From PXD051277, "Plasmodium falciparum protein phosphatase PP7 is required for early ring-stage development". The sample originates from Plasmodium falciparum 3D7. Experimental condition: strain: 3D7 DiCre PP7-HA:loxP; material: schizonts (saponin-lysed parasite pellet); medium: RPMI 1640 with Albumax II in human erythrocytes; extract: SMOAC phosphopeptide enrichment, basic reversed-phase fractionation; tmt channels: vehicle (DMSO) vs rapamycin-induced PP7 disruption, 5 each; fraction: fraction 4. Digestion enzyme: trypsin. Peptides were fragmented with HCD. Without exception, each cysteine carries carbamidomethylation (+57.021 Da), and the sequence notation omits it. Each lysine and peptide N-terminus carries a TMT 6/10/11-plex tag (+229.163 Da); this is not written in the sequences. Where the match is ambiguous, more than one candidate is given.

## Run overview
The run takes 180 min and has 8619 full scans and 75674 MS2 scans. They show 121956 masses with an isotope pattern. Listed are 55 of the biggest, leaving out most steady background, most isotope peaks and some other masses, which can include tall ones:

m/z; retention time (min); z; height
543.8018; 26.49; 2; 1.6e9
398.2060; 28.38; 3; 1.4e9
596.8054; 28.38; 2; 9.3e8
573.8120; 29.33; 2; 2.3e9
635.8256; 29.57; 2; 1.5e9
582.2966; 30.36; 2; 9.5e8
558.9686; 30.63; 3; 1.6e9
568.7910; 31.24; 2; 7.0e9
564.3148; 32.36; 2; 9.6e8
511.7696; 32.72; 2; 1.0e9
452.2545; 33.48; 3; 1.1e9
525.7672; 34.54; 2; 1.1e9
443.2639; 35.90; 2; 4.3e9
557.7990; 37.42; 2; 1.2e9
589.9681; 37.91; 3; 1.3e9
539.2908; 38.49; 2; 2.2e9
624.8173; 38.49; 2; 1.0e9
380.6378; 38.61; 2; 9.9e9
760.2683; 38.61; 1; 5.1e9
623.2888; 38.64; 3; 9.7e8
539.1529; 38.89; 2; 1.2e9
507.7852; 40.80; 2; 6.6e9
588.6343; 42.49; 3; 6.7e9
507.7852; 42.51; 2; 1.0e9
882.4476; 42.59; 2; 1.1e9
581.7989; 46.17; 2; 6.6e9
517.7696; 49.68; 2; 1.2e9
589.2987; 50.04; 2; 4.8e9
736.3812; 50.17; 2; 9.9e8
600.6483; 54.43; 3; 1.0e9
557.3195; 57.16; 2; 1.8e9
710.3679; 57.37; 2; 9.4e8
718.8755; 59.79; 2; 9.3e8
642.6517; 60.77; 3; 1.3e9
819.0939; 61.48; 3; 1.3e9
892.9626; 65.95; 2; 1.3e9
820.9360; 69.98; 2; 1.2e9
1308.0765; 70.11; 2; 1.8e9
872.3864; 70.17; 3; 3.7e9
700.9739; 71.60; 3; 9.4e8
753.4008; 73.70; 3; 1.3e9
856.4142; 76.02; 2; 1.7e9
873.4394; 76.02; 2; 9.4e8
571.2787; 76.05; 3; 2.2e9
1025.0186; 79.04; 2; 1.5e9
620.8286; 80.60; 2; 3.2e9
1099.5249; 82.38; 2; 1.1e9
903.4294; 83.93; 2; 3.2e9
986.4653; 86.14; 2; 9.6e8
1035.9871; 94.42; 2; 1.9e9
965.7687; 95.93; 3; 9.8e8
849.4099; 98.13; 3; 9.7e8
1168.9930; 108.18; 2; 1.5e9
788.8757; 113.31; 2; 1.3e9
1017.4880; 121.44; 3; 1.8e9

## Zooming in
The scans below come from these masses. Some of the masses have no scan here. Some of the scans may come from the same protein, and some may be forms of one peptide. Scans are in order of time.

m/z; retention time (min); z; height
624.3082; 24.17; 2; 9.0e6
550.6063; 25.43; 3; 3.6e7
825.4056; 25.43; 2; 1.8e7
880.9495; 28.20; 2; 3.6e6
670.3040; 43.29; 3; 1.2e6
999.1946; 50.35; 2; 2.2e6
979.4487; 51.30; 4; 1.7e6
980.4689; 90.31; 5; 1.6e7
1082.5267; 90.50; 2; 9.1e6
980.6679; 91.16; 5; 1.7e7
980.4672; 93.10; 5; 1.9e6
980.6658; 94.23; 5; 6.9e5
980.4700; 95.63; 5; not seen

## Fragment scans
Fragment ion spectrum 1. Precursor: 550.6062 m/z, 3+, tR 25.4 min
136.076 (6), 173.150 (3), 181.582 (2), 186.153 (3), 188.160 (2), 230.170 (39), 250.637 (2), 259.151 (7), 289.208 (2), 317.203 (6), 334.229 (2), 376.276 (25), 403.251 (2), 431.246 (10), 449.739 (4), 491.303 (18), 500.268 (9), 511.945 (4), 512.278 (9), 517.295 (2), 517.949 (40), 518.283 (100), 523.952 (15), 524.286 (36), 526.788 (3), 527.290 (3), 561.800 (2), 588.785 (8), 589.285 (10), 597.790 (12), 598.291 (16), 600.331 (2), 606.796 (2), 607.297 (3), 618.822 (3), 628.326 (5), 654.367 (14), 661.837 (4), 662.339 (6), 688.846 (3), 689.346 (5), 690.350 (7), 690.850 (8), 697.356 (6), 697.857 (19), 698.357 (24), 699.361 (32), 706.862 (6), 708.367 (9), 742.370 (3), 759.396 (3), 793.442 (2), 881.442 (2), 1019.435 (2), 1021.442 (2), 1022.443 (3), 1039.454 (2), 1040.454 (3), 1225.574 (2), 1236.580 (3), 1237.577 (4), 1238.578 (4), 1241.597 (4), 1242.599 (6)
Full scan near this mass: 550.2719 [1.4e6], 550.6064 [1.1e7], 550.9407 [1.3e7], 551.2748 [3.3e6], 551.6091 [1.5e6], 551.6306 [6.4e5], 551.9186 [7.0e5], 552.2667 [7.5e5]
Candidates:
* SNS[+79.9663]QNRYDK: very high, 99%
Protein: Metacaspase-3 (MCA3, Q8ILT4)
Peak annotations: y1 +K at 376.276; y2 +D at 491.303; y3 +Y at 654.367; y6²⁺ +QNR at 526.788; b1 +S at 317.203; b2 +N at 431.246; y4-NH3 at 793.442; b3-H3PO4 at 500.268; b4-H3PO4 at 628.326; b5-H3PO4 at 742.370; b6-H3PO4²⁺ at 449.739; b8-H3PO4²⁺ at 588.785; a1 at 289.208; a2 at 403.251; parent-H3PO4³⁺ at 517.949; imm(Y) at 136.076; whole tag at 230.170; y6²⁺ M+1 at 527.290; b8-H3PO4²⁺ M+1 at 589.285

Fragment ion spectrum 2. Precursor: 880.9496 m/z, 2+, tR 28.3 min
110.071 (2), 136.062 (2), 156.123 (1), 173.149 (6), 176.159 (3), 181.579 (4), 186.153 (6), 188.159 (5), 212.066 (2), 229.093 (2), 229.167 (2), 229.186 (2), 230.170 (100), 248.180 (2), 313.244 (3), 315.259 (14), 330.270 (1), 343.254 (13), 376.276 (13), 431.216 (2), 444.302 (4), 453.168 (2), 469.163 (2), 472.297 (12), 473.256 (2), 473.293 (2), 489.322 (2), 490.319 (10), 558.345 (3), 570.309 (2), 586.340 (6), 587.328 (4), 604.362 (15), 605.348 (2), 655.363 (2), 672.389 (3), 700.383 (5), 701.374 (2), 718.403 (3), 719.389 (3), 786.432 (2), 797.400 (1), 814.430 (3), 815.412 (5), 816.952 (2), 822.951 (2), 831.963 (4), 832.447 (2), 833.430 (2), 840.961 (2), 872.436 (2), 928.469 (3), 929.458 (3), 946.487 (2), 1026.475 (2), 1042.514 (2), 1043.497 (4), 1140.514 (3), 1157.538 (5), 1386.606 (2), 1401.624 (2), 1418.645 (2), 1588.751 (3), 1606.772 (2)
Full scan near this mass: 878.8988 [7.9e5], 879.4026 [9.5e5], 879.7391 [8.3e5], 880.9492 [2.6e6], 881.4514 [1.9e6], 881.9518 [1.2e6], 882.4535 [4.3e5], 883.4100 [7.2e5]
Candidates:
* ENINDNNNNNK: very high, 99%
Protein: glutamine--tRNA ligase (PF3D7_1331700, Q8IE10)
Peak annotations: y1 +K at 376.276; y2 +N at 490.319; y3 +N at 604.362; y4 +N at 718.403; y5 +N at 832.447; y6 +N at 946.487; b2 +EN at 473.256; b3 +I at 586.340; b4 +N at 700.383; b5 +D at 815.412; b6 +N at 929.458; b7 +N at 1043.497; b8 +N at 1157.538; y2-NH3 at 473.293; y4-NH3 at 701.374; b5-H2O at 797.400; b7-NH3 at 1026.475; b8-NH3 at 1140.514; a3 at 558.345; a4 at 672.389; parent-NH3²⁺ at 872.436; whole tag at 230.170

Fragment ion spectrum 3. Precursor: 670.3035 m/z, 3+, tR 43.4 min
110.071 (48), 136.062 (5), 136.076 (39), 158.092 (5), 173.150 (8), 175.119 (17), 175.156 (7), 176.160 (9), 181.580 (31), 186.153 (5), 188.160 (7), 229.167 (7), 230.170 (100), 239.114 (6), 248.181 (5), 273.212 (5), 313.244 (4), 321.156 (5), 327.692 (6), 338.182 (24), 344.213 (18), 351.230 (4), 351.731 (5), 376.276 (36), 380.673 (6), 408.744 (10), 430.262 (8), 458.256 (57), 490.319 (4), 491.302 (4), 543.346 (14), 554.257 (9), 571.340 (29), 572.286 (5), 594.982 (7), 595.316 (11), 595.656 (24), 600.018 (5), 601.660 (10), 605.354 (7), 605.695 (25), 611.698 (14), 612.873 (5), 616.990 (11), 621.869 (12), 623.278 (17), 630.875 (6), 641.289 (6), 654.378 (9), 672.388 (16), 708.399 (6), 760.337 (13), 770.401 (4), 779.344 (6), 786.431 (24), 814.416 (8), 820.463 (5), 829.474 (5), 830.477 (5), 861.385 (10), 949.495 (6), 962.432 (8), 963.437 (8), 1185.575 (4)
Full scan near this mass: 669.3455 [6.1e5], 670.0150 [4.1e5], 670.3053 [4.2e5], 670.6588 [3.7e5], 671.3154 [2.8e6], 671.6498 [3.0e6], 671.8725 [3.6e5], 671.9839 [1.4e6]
Candidates:
* NNLTNYTTHS[+79.9663]SEYR: high, 95%
Protein: Metacaspase-3 (MCA3, Q8ILT4)
Peak annotations: y1 +R at 175.119; y2 +Y at 338.182; y4 +SE at 554.257; b1 +N at 344.213; b2 +N at 458.256; b3 +L at 571.340; b4 +T at 672.388; b5 +N at 786.431; b6 +Y at 949.495; y1-NH3 at 158.092; y2-NH3 at 321.156; y5-H3PO4 at 623.278; y6-H3PO4 at 760.337; y6-H3PO4²⁺ at 380.673; y7-H3PO4 at 861.385; y8-H3PO4 at 962.432; b4-H2O at 654.378; a2 at 430.262; a3 at 543.346; internal TH at 239.114; imm(H) at 110.071; imm(Y) at 136.076; whole tag at 230.170; y8-H3PO4 M+1 at 963.437

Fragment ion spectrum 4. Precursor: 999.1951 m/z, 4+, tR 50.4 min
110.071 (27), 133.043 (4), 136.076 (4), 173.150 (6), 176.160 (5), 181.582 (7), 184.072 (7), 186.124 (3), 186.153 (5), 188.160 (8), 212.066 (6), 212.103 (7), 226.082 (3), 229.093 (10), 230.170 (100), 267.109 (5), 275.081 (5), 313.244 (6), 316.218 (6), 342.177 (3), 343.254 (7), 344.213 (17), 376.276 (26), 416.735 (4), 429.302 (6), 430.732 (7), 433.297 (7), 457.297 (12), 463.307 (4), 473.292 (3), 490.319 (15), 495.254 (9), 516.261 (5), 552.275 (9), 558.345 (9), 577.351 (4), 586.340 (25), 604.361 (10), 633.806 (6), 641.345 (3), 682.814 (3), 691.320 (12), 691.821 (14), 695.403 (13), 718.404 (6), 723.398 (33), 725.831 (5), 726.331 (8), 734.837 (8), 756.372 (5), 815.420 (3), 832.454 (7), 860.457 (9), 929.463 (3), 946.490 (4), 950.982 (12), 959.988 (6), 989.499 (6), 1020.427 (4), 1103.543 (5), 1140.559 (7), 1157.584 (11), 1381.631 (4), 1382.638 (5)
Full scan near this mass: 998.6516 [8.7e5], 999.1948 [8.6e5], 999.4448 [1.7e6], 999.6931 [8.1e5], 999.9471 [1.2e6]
Candidates:
* LNEHHENYDSSS[+79.9663]GTCNVNNINQPNNNNNNK: very low, 30%
* LNEHHENYDS[+79.9663]SSGTCNVNNINQPNNNNNNK: very low, 25%
* LNEHHENYDSS[+79.9663]SGTCNVNNINQPNNNNNNK: very low, 25%
* LNEHHENYDSSSGT[+79.9663]CNVNNINQPNNNNNNK: very low, 20%
The doubt is over which residue is modified.
Protein: glutamine--tRNA ligase (PF3D7_1331700, Q8IE10)
Peak annotations (best match): y1 +K at 376.276; y2 +N at 490.319; y3 +N at 604.361; y4 +N at 718.404; y5 +N at 832.454; y6 +N at 946.490; y8 +PN at 1157.584; b1 +L at 343.254; b2 +N at 457.297; b3 +E at 586.340; b4 +H at 723.398; b5 +H at 860.457; b5²⁺ at 430.732; b6 +E at 989.499; b6²⁺ at 495.254; b7 +N at 1103.543; b7²⁺ at 552.275; b8²⁺ +Y at 633.806; b9 +D at 1381.631; b9²⁺ at 691.320; b10²⁺ +S at 734.837; y2-NH3 at 473.292; y5-NH3 at 815.420; y6-NH3 at 929.463; y8-NH3 at 1140.559; b9-NH3²⁺ at 682.814; b10-H2O²⁺ at 725.831; a2 at 429.302; a3 at 558.345; a4 at 695.403; internal PN at 212.103; internal NN at 229.093; internal EH at 267.109; internal CN at 275.081; internal NNI at 342.177; imm(H) at 110.071; imm(C(cam)) at 133.043; imm(Y) at 136.076; whole tag at 230.170; b9²⁺ M+1 at 691.821; b10-H2O²⁺ M+1 at 726.331; b9 M+1 at 1382.638

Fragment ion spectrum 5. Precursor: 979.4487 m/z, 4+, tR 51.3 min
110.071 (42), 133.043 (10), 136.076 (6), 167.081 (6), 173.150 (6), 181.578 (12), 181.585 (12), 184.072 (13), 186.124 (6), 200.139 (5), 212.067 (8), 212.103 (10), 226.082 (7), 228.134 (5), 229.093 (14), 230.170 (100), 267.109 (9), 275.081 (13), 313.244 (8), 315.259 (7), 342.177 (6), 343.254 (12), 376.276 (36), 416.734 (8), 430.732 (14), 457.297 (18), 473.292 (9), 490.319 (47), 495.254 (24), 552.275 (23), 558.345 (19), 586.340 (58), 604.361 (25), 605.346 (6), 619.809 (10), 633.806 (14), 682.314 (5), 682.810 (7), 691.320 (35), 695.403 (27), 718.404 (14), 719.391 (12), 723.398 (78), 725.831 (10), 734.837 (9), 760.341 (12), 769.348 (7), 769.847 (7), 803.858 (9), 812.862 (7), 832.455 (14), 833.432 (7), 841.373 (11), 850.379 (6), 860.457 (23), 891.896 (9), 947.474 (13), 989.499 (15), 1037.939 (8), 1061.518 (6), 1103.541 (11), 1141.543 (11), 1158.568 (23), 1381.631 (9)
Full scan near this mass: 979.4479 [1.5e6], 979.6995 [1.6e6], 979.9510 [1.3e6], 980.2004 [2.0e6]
Candidates:
* LNEHHENYDSSSGTCNVNNINQPNNNNN[+0.9840]NK: very low, 30%
* LNEHHENYDSSSGTCNVNNINQPNNN[+0.9840]NNNK: very low, 25%
* LNEHHENYDSSSGTCNVNNINQPNN[+0.9840]NNNNK: very low, 15%
* LNEHHENYDSSSGTCNVNNINQPNNNN[+0.9840]NNK: very low, 15%
Protein: glutamine--tRNA ligase (PF3D7_1331700, Q8IE10)
Peak annotations (best match): y1 +K at 376.276; y2 +N at 490.319; y3 +N[+0.9840] at 605.346; y4 +N at 719.391; y5 +N at 833.432; y6 +N at 947.474; y7 +N at 1061.518; y8 +P at 1158.568; b1 +L at 343.254; b2 +N at 457.297; b3 +E at 586.340; b4 +H at 723.398; b5 +H at 860.457; b5²⁺ at 430.732; b6 +E at 989.499; b6²⁺ at 495.254; b7 +N at 1103.541; b7²⁺ at 552.275; b8²⁺ +Y at 633.806; b9 +D at 1381.631; b9²⁺ at 691.320; b10²⁺ +S at 734.837; b13²⁺ +SSG at 850.379; b16²⁺ +TCN at 1037.939; y2-NH3 at 473.292; y8-NH3 at 1141.543; b9-H2O²⁺ at 682.314; b9-NH3²⁺ at 682.810; b10-H2O²⁺ at 725.831; b11-H2O²⁺ at 769.348; b12-H2O²⁺ at 812.862; b13-H2O²⁺ at 841.373; b14-H2O²⁺ at 891.896; a1 at 315.259; a3 at 558.345; a4 at 695.403; internal NI-CO at 200.139; internal PN at 212.103; internal NI at 228.134; internal NN at 229.093; internal EH at 267.109; internal CN at 275.081; internal NNI at 342.177; imm(H) at 110.071; imm(C(cam)) at 133.043; imm(Y) at 136.076; whole tag at 230.170; b11-H2O²⁺ M+1 at 769.847

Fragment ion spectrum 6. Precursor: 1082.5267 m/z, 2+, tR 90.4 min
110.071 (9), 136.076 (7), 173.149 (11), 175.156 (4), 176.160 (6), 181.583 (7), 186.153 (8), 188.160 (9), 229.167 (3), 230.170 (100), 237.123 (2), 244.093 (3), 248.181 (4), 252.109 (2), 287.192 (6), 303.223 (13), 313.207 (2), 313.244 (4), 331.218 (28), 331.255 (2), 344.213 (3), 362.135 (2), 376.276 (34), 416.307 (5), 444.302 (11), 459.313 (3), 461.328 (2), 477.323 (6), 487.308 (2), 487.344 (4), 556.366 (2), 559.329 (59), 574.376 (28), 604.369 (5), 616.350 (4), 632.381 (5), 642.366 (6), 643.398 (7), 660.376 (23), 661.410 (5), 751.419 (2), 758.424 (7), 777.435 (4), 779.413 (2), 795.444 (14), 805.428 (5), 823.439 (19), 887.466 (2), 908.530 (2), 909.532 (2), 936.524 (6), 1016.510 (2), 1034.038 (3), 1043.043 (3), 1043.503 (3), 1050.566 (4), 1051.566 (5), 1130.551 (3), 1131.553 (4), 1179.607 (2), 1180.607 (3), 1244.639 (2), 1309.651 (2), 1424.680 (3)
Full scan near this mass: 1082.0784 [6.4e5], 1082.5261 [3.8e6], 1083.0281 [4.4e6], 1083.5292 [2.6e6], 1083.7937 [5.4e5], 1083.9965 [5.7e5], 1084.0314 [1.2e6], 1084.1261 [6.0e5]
Candidates:
* TLDTYINEEDS[+79.9663]PTK: very high, 99%
Protein: Metacaspase-3 (MCA3, Q8ILT4)
Peak annotations: y1 +K at 376.276; y2 +T at 477.323; y3 +P at 574.376; b1 +T at 331.218; b2 +L at 444.302; b3 +D at 559.329; b4 +T at 660.376; b5 +Y at 823.439; b6 +I at 936.524; b7 +N at 1050.566; b8 +E at 1179.607; y2-H2O at 459.313; y3-H2O at 556.366; y4-H3PO4 at 643.398; y5-H3PO4 at 758.424; y6-H3PO4 at 887.466; y7-H3PO4 at 1016.510; y8-H3PO4 at 1130.551; b4-H2O at 642.366; b5-H2O at 805.428; a1 at 303.223; a2 at 416.307; a4 at 632.381; a5 at 795.444; a6 at 908.530; internal NE at 244.093; imm(Y) at 136.076; whole tag at 230.170; a6 M+1 at 909.532; b7 M+1 at 1051.566; b8 M+1 at 1180.607

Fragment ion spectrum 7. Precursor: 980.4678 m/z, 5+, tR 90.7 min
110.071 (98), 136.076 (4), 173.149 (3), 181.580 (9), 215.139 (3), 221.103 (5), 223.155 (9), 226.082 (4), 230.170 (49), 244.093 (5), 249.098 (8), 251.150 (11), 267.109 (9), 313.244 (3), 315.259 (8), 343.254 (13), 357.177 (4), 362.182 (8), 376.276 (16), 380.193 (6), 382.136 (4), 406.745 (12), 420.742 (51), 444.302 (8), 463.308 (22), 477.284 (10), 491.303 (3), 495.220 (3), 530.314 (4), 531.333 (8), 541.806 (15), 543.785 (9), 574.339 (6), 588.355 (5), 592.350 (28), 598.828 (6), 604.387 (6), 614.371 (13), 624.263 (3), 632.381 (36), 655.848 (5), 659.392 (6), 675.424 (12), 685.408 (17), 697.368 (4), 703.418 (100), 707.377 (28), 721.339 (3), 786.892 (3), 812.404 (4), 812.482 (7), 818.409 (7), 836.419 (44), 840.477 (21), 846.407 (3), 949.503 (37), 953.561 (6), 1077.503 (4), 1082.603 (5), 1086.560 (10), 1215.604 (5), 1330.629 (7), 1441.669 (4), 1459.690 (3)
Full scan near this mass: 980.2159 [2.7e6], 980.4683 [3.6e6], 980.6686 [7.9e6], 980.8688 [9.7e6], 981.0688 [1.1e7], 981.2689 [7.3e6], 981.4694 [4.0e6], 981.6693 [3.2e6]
Candidates:
* ITSTAHLENNT[+79.9663]NNQGNGKDEYASDTLLQDEHLEDESK: moderate, 65%
* ITSTAHLENNTNNQGNGKDEYAS[+79.9663]DTLLQDEHLEDESK: very low, 20%
* ITSTAHLENNTNNQGNGKDEYASDT[+79.9663]LLQDEHLEDESK: very low, 10%
* ITSTAHLENNTNNQGNGKDEY[+79.9663]ASDTLLQDEHLEDESK: very low, 5%
The doubt is over which residue is modified.
Protein: glutamine--tRNA ligase (PF3D7_1331700, Q8IE10)
Peak annotations (best match): y1 +K at 376.276; y2 +S at 463.308; y3 +E at 592.350; y4 +D at 707.377; y5 +E at 836.419; y6 +L at 949.503; y7 +H at 1086.560; y7²⁺ at 543.785; y8 +E at 1215.604; y9 +D at 1330.629; b1 +I at 343.254; b2 +T at 444.302; b3 +S at 531.333; b4 +T at 632.381; b5 +A at 703.418; b6 +H at 840.477; b6²⁺ at 420.742; b7 +L at 953.561; b7²⁺ at 477.284; b8 +E at 1082.603; b8²⁺ at 541.806; b9²⁺ +N at 598.828; b10²⁺ +N at 655.848; y2-H2O²⁺ at 223.155; y3-H2O at 574.339; y5-H2O at 818.409; y10-NH3 at 1441.669; y10-NH3²⁺ at 721.339; b4-H2O at 614.371; b5-H2O at 685.408; b11-H3PO4²⁺ at 697.368; a1 at 315.259; a4 at 604.387; a5 at 675.424; a6 at 812.482; internal TL at 215.139; internal EN-H2O at 226.082; internal EN at 244.093; internal EH-H2O at 249.098; internal HL at 251.150; internal EH at 267.109; internal LEN at 357.177; internal HLE-H2O at 362.182; internal HLE at 380.193; internal DEH at 382.136; internal DEHL at 495.220; internal GKD at 530.314; imm(H) at 110.071; imm(Y) at 136.076; whole tag at 230.170

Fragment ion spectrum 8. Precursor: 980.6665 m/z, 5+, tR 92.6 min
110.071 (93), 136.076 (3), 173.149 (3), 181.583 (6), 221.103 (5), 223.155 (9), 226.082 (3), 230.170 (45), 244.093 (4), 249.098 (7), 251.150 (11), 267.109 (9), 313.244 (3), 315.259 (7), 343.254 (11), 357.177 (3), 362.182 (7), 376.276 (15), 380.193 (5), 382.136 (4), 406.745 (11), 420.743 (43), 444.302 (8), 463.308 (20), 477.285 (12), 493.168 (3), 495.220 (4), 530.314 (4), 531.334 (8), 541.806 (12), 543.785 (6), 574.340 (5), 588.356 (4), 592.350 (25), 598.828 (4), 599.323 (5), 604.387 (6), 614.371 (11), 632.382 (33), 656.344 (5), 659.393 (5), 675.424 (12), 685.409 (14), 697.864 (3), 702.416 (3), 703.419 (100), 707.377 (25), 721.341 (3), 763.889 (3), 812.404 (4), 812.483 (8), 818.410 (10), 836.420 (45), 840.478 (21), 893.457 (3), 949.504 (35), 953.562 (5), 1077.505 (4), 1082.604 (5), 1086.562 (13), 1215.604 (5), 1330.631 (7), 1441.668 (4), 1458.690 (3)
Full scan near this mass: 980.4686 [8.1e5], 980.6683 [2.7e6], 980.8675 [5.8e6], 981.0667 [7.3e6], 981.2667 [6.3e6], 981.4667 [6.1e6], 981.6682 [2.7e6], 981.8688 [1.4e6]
Candidates:
* ITSTAHLENN[+0.9840]T[+79.9663]NNQGNGKDEYASDTLLQDEHLEDESK: low, 45%
* ITSTAHLENNT[+79.9663]NNQGN[+0.9840]GKDEYASDTLLQDEHLEDESK: very low, 20%
* ITSTAHLEN[+0.9840]NT[+79.9663]NNQGNGKDEYASDTLLQDEHLEDESK: very low, 15%
Protein: glutamine--tRNA ligase (PF3D7_1331700, Q8IE10), if the peptide is right
Peak annotations (best match): y1 +K at 376.276; y2 +S at 463.308; y3 +E at 592.350; y4 +D at 707.377; y5 +E at 836.420; y6 +L at 949.504; y7 +H at 1086.562; y7²⁺ at 543.785; y8 +E at 1215.604; y9 +D at 1330.631; y10 +Q at 1458.690; y13²⁺ +TLL at 893.457; b1 +I at 343.254; b2 +T at 444.302; b3 +S at 531.334; b4 +T at 632.382; b5 +A at 703.419; b6 +H at 840.478; b6²⁺ at 420.743; b7 +L at 953.562; b7²⁺ at 477.285; b8 +E at 1082.604; b8²⁺ at 541.806; b9²⁺ +N at 598.828; b10²⁺ +N[+0.9840] at 656.344; y2-H2O²⁺ at 223.155; y3-H2O at 574.340; y5-H2O at 818.410; y10-NH3 at 1441.668; y10-NH3²⁺ at 721.341; b4-H2O at 614.371; b5-H2O at 685.409; b11-H3PO4²⁺ at 697.864; a1 at 315.259; a4 at 604.387; a5 at 675.424; a6 at 812.483; internal EN-H2O at 226.082; internal EN at 244.093; internal EH-H2O at 249.098; internal HL at 251.150; internal EH at 267.109; internal LEN at 357.177; internal HLE-H2O at 362.182; internal HLE at 380.193; internal DEH at 382.136; internal DEHL at 495.220; internal GKD at 530.314; imm(H) at 110.071; imm(Y) at 136.076; whole tag at 230.170

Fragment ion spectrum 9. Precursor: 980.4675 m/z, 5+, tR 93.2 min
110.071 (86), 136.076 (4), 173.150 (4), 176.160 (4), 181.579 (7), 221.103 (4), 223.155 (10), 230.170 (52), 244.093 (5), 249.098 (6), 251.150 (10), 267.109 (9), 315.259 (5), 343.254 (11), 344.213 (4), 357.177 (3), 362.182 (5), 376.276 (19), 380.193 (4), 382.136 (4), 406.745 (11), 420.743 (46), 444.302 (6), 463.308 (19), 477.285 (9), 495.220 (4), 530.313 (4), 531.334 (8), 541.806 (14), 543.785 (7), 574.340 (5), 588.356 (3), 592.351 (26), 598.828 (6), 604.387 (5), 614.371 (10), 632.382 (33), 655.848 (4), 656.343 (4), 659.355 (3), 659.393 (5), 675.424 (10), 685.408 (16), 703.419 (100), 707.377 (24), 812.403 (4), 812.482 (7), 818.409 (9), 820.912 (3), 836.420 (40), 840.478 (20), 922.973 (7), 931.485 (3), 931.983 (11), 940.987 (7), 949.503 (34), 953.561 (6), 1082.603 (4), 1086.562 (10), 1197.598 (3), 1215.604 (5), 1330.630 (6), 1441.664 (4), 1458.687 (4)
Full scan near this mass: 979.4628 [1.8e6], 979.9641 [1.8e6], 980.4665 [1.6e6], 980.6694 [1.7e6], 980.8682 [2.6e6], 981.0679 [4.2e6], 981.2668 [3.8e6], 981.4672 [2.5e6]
Candidates:
* ITSTAHLENNTNNQGNGKDEYAS[+79.9663]DTLLQDEHLEDESK: low, 40%
* ITSTAHLENNTNNQGNGKDEYASDT[+79.9663]LLQDEHLEDESK: very low, 25%
* ITSTAHLENNT[+79.9663]NNQGNGKDEYASDTLLQDEHLEDESK: very low, 20%
* ITSTAHLENNTNNQGNGKDEY[+79.9663]ASDTLLQDEHLEDESK: very low, 10%
The doubt is over which residue is modified.
Protein: glutamine--tRNA ligase (PF3D7_1331700, Q8IE10)
Peak annotations (best match): y1 +K at 376.276; y2 +S at 463.308; y3 +E at 592.351; y4 +D at 707.377; y5 +E at 836.420; y6 +L at 949.503; y7 +H at 1086.562; y7²⁺ at 543.785; y8 +E at 1215.604; y9 +D at 1330.630; y10 +Q at 1458.687; b1 +I at 343.254; b2 +T at 444.302; b3 +S at 531.334; b4 +T at 632.382; b5 +A at 703.419; b6 +H at 840.478; b6²⁺ at 420.743; b7 +L at 953.561; b7²⁺ at 477.285; b8 +E at 1082.603; b8²⁺ at 541.806; b9²⁺ +N at 598.828; b10²⁺ +N at 655.848; y2-H2O²⁺ at 223.155; y3-H2O at 574.340; y5-H2O at 818.409; y6-H2O at 931.485; y8-H2O at 1197.598; y10-NH3 at 1441.664; b4-H2O at 614.371; b5-H2O at 685.408; a1 at 315.259; a4 at 604.387; a5 at 675.424; a6 at 812.482; internal EN at 244.093; internal EH-H2O at 249.098; internal HL at 251.150; internal EH at 267.109; internal LEN at 357.177; internal HLE-H2O at 362.182; internal HLE at 380.193; internal DEH at 382.136; internal DEHL at 495.220; internal GKD at 530.313; internal GKDE at 659.355; imm(H) at 110.071; imm(Y) at 136.076; whole tag at 230.170

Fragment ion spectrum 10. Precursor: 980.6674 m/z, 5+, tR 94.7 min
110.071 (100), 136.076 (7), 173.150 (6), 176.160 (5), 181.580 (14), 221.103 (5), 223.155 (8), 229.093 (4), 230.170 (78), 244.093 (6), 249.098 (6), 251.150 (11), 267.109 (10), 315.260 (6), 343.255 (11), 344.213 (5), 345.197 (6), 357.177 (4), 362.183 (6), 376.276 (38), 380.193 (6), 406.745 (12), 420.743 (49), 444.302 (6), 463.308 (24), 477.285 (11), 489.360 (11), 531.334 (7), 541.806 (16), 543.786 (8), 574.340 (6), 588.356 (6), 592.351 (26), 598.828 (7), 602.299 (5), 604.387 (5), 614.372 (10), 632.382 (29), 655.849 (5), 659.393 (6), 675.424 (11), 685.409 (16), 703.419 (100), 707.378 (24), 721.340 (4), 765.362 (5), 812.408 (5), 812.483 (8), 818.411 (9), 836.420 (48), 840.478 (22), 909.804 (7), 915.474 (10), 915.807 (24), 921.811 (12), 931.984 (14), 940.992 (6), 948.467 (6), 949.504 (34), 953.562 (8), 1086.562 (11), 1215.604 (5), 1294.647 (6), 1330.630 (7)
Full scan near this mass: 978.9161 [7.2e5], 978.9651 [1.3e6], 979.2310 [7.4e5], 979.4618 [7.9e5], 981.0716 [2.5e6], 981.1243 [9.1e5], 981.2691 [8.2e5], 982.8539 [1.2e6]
Candidates:
* ITSTAHLENNT[+79.9663]NNQGN[+0.9840]GKDEYASDTLLQDEHLEDESK: low, 40%
* ITSTAHLENNTNNQGNGKDEYAS[+79.9663]DTLLQDEHLEDESK picked at isotope +1: very low, 10%
* ITSTAHLENNTNNQGNGKDEYASDT[+79.9663]LLQDEHLEDESK picked at isotope +1: very low, 5%
* ITSTAHLENNT[+79.9663]NN[+0.9840]QGNGKDEYASDTLLQDEHLEDESK: very low, 5%
Protein: glutamine--tRNA ligase (PF3D7_1331700, Q8IE10), if the peptide is right
Peak annotations (best match): y1 +K at 376.276; y2 +S at 463.308; y3 +E at 592.351; y4 +D at 707.378; y5 +E at 836.420; y6 +L at 949.504; y7 +H at 1086.562; y7²⁺ at 543.786; y8 +E at 1215.604; y9 +D at 1330.630; b1 +I at 343.255; b2 +T at 444.302; b3 +S at 531.334; b4 +T at 632.382; b5 +A at 703.419; b6 +H at 840.478; b6²⁺ at 420.743; b7 +L at 953.562; b7²⁺ at 477.285; b8²⁺ +E at 541.806; b9²⁺ +N at 598.828; b10²⁺ +N at 655.849; y2-H2O²⁺ at 223.155; y3-H2O at 574.340; y5-H2O at 818.411; y10-NH3²⁺ at 721.340; b4-H2O at 614.372; b5-H2O at 685.409; a1 at 315.260; a4 at 604.387; a5 at 675.424; a6 at 812.483; internal NN at 229.093; internal EN at 244.093; internal EH-H2O at 249.098; internal HL at 251.150; internal EH at 267.109; internal LEN at 357.177; internal HLE-H2O at 362.183; internal HLE at 380.193; imm(H) at 110.071; imm(Y) at 136.076; whole tag at 230.170

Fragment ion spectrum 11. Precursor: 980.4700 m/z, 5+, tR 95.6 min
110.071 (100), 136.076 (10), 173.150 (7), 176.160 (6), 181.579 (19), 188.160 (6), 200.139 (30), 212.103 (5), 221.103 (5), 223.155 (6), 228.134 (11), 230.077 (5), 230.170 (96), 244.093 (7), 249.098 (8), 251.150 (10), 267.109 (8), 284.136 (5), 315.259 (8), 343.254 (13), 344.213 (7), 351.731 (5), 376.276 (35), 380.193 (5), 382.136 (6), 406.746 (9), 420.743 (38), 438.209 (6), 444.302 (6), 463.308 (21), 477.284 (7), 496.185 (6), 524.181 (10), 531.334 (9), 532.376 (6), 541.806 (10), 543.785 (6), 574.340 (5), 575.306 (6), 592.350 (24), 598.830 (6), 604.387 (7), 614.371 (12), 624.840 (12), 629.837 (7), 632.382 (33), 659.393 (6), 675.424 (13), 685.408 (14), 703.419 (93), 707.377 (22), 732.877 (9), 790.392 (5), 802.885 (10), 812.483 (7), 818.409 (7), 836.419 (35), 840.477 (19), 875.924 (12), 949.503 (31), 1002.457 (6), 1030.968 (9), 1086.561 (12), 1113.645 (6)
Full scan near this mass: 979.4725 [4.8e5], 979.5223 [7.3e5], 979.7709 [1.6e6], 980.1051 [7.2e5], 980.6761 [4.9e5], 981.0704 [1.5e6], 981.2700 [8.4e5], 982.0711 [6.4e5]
Candidates:
* ITSTAHLENNTNNQGNGKDEYAS[+79.9663]DTLLQDEHLEDESK: very low, 35%
* ITSTAHLENNT[+79.9663]NNQGNGKDEYASDTLLQDEHLEDESK: very low, 20%
* ITSTAHLENNTNNQGNGKDEYASDT[+79.9663]LLQDEHLEDESK: very low, 20%
* ITSTAHLENNTNNQGNGKDEY[+79.9663]ASDTLLQDEHLEDESK: very low, 10%
The doubt is over which residue is modified.
Protein: glutamine--tRNA ligase (PF3D7_1331700, Q8IE10)
Peak annotations (best match): y1 +K at 376.276; y2 +S at 463.308; y3 +E at 592.350; y4 +D at 707.377; y5 +E at 836.419; y6 +L at 949.503; y7 +H at 1086.561; y7²⁺ at 543.785; b1 +I at 343.254; b2 +T at 444.302; b3 +S at 531.334; b4 +T at 632.382; b5 +A at 703.419; b6 +H at 840.477; b6²⁺ at 420.743; b7²⁺ +L at 477.284; b8²⁺ +E at 541.806; b9²⁺ +N at 598.830; y2-H2O²⁺ at 223.155; y3-H2O at 574.340; y5-H2O at 818.409; b4-H2O at 614.371; b5-H2O at 685.408; b14-NH3²⁺ at 875.924; a1 at 315.259; a4 at 604.387; a5 at 675.424; a6 at 812.483; internal EN at 244.093; internal EH-H2O at 249.098; internal HL at 251.150; internal EH at 267.109; internal HLE at 380.193; internal DEH at 382.136; imm(H) at 110.071; imm(Y) at 136.076; whole tag at 230.170

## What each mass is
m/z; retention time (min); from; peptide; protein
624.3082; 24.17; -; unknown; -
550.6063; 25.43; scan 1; SNS[+79.9663]QNRYDK; MCA3
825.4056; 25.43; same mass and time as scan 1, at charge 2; SNS[+79.9663]QNRYDK; MCA3
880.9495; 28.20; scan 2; ENINDNNNNNK; glutamine--tRNA ligase (Q8IE10)
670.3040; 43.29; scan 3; NNLTNYTTHS[+79.9663]SEYR; MCA3
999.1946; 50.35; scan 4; LNEHHENYDSSS[+79.9663]GTCNVNNINQPNNNNNNK (site uncertain); glutamine--tRNA ligase (Q8IE10)
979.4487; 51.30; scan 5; LNEHHENYDSSSGTCNVNNINQPNNNNN[+0.9840]NK (uncertain); glutamine--tRNA ligase (Q8IE10)
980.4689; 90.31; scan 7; ITSTAHLENNT[+79.9663]NNQGNGKDEYASDTLLQDEHLEDESK (site uncertain); glutamine--tRNA ligase (Q8IE10)
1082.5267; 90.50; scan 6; TLDTYINEEDS[+79.9663]PTK; MCA3
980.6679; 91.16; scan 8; ITSTAHLENN[+0.9840]T[+79.9663]NNQGNGKDEYASDTLLQDEHLEDESK (only a guess); glutamine--tRNA ligase (Q8IE10), if the peptide is right
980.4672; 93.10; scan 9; ITSTAHLENNTNNQGNGKDEYAS[+79.9663]DTLLQDEHLEDESK (site uncertain); glutamine--tRNA ligase (Q8IE10)
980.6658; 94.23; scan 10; ITSTAHLENNT[+79.9663]NNQGN[+0.9840]GKDEYASDTLLQDEHLEDESK (only a guess); glutamine--tRNA ligase (Q8IE10), if the peptide is right
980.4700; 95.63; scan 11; ITSTAHLENNTNNQGNGKDEYAS[+79.9663]DTLLQDEHLEDESK (site uncertain); glutamine--tRNA ligase (Q8IE10)

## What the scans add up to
- Scans 1, 3 and 6: 3 peptides of Metacaspase-3 (MCA3, Q8ILT4). These scans cover residues 42-55, 727-740 and 946-954 of its 2280 residues.
- Scans 2, 4, 5, 7, 9 and 11: 3 peptides of glutamine--tRNA ligase (PF3D7_1331700, Q8IE10). These scans cover residues 67-107 and 774-810 of its 918 residues. Scans 8 and 10 may belong here too.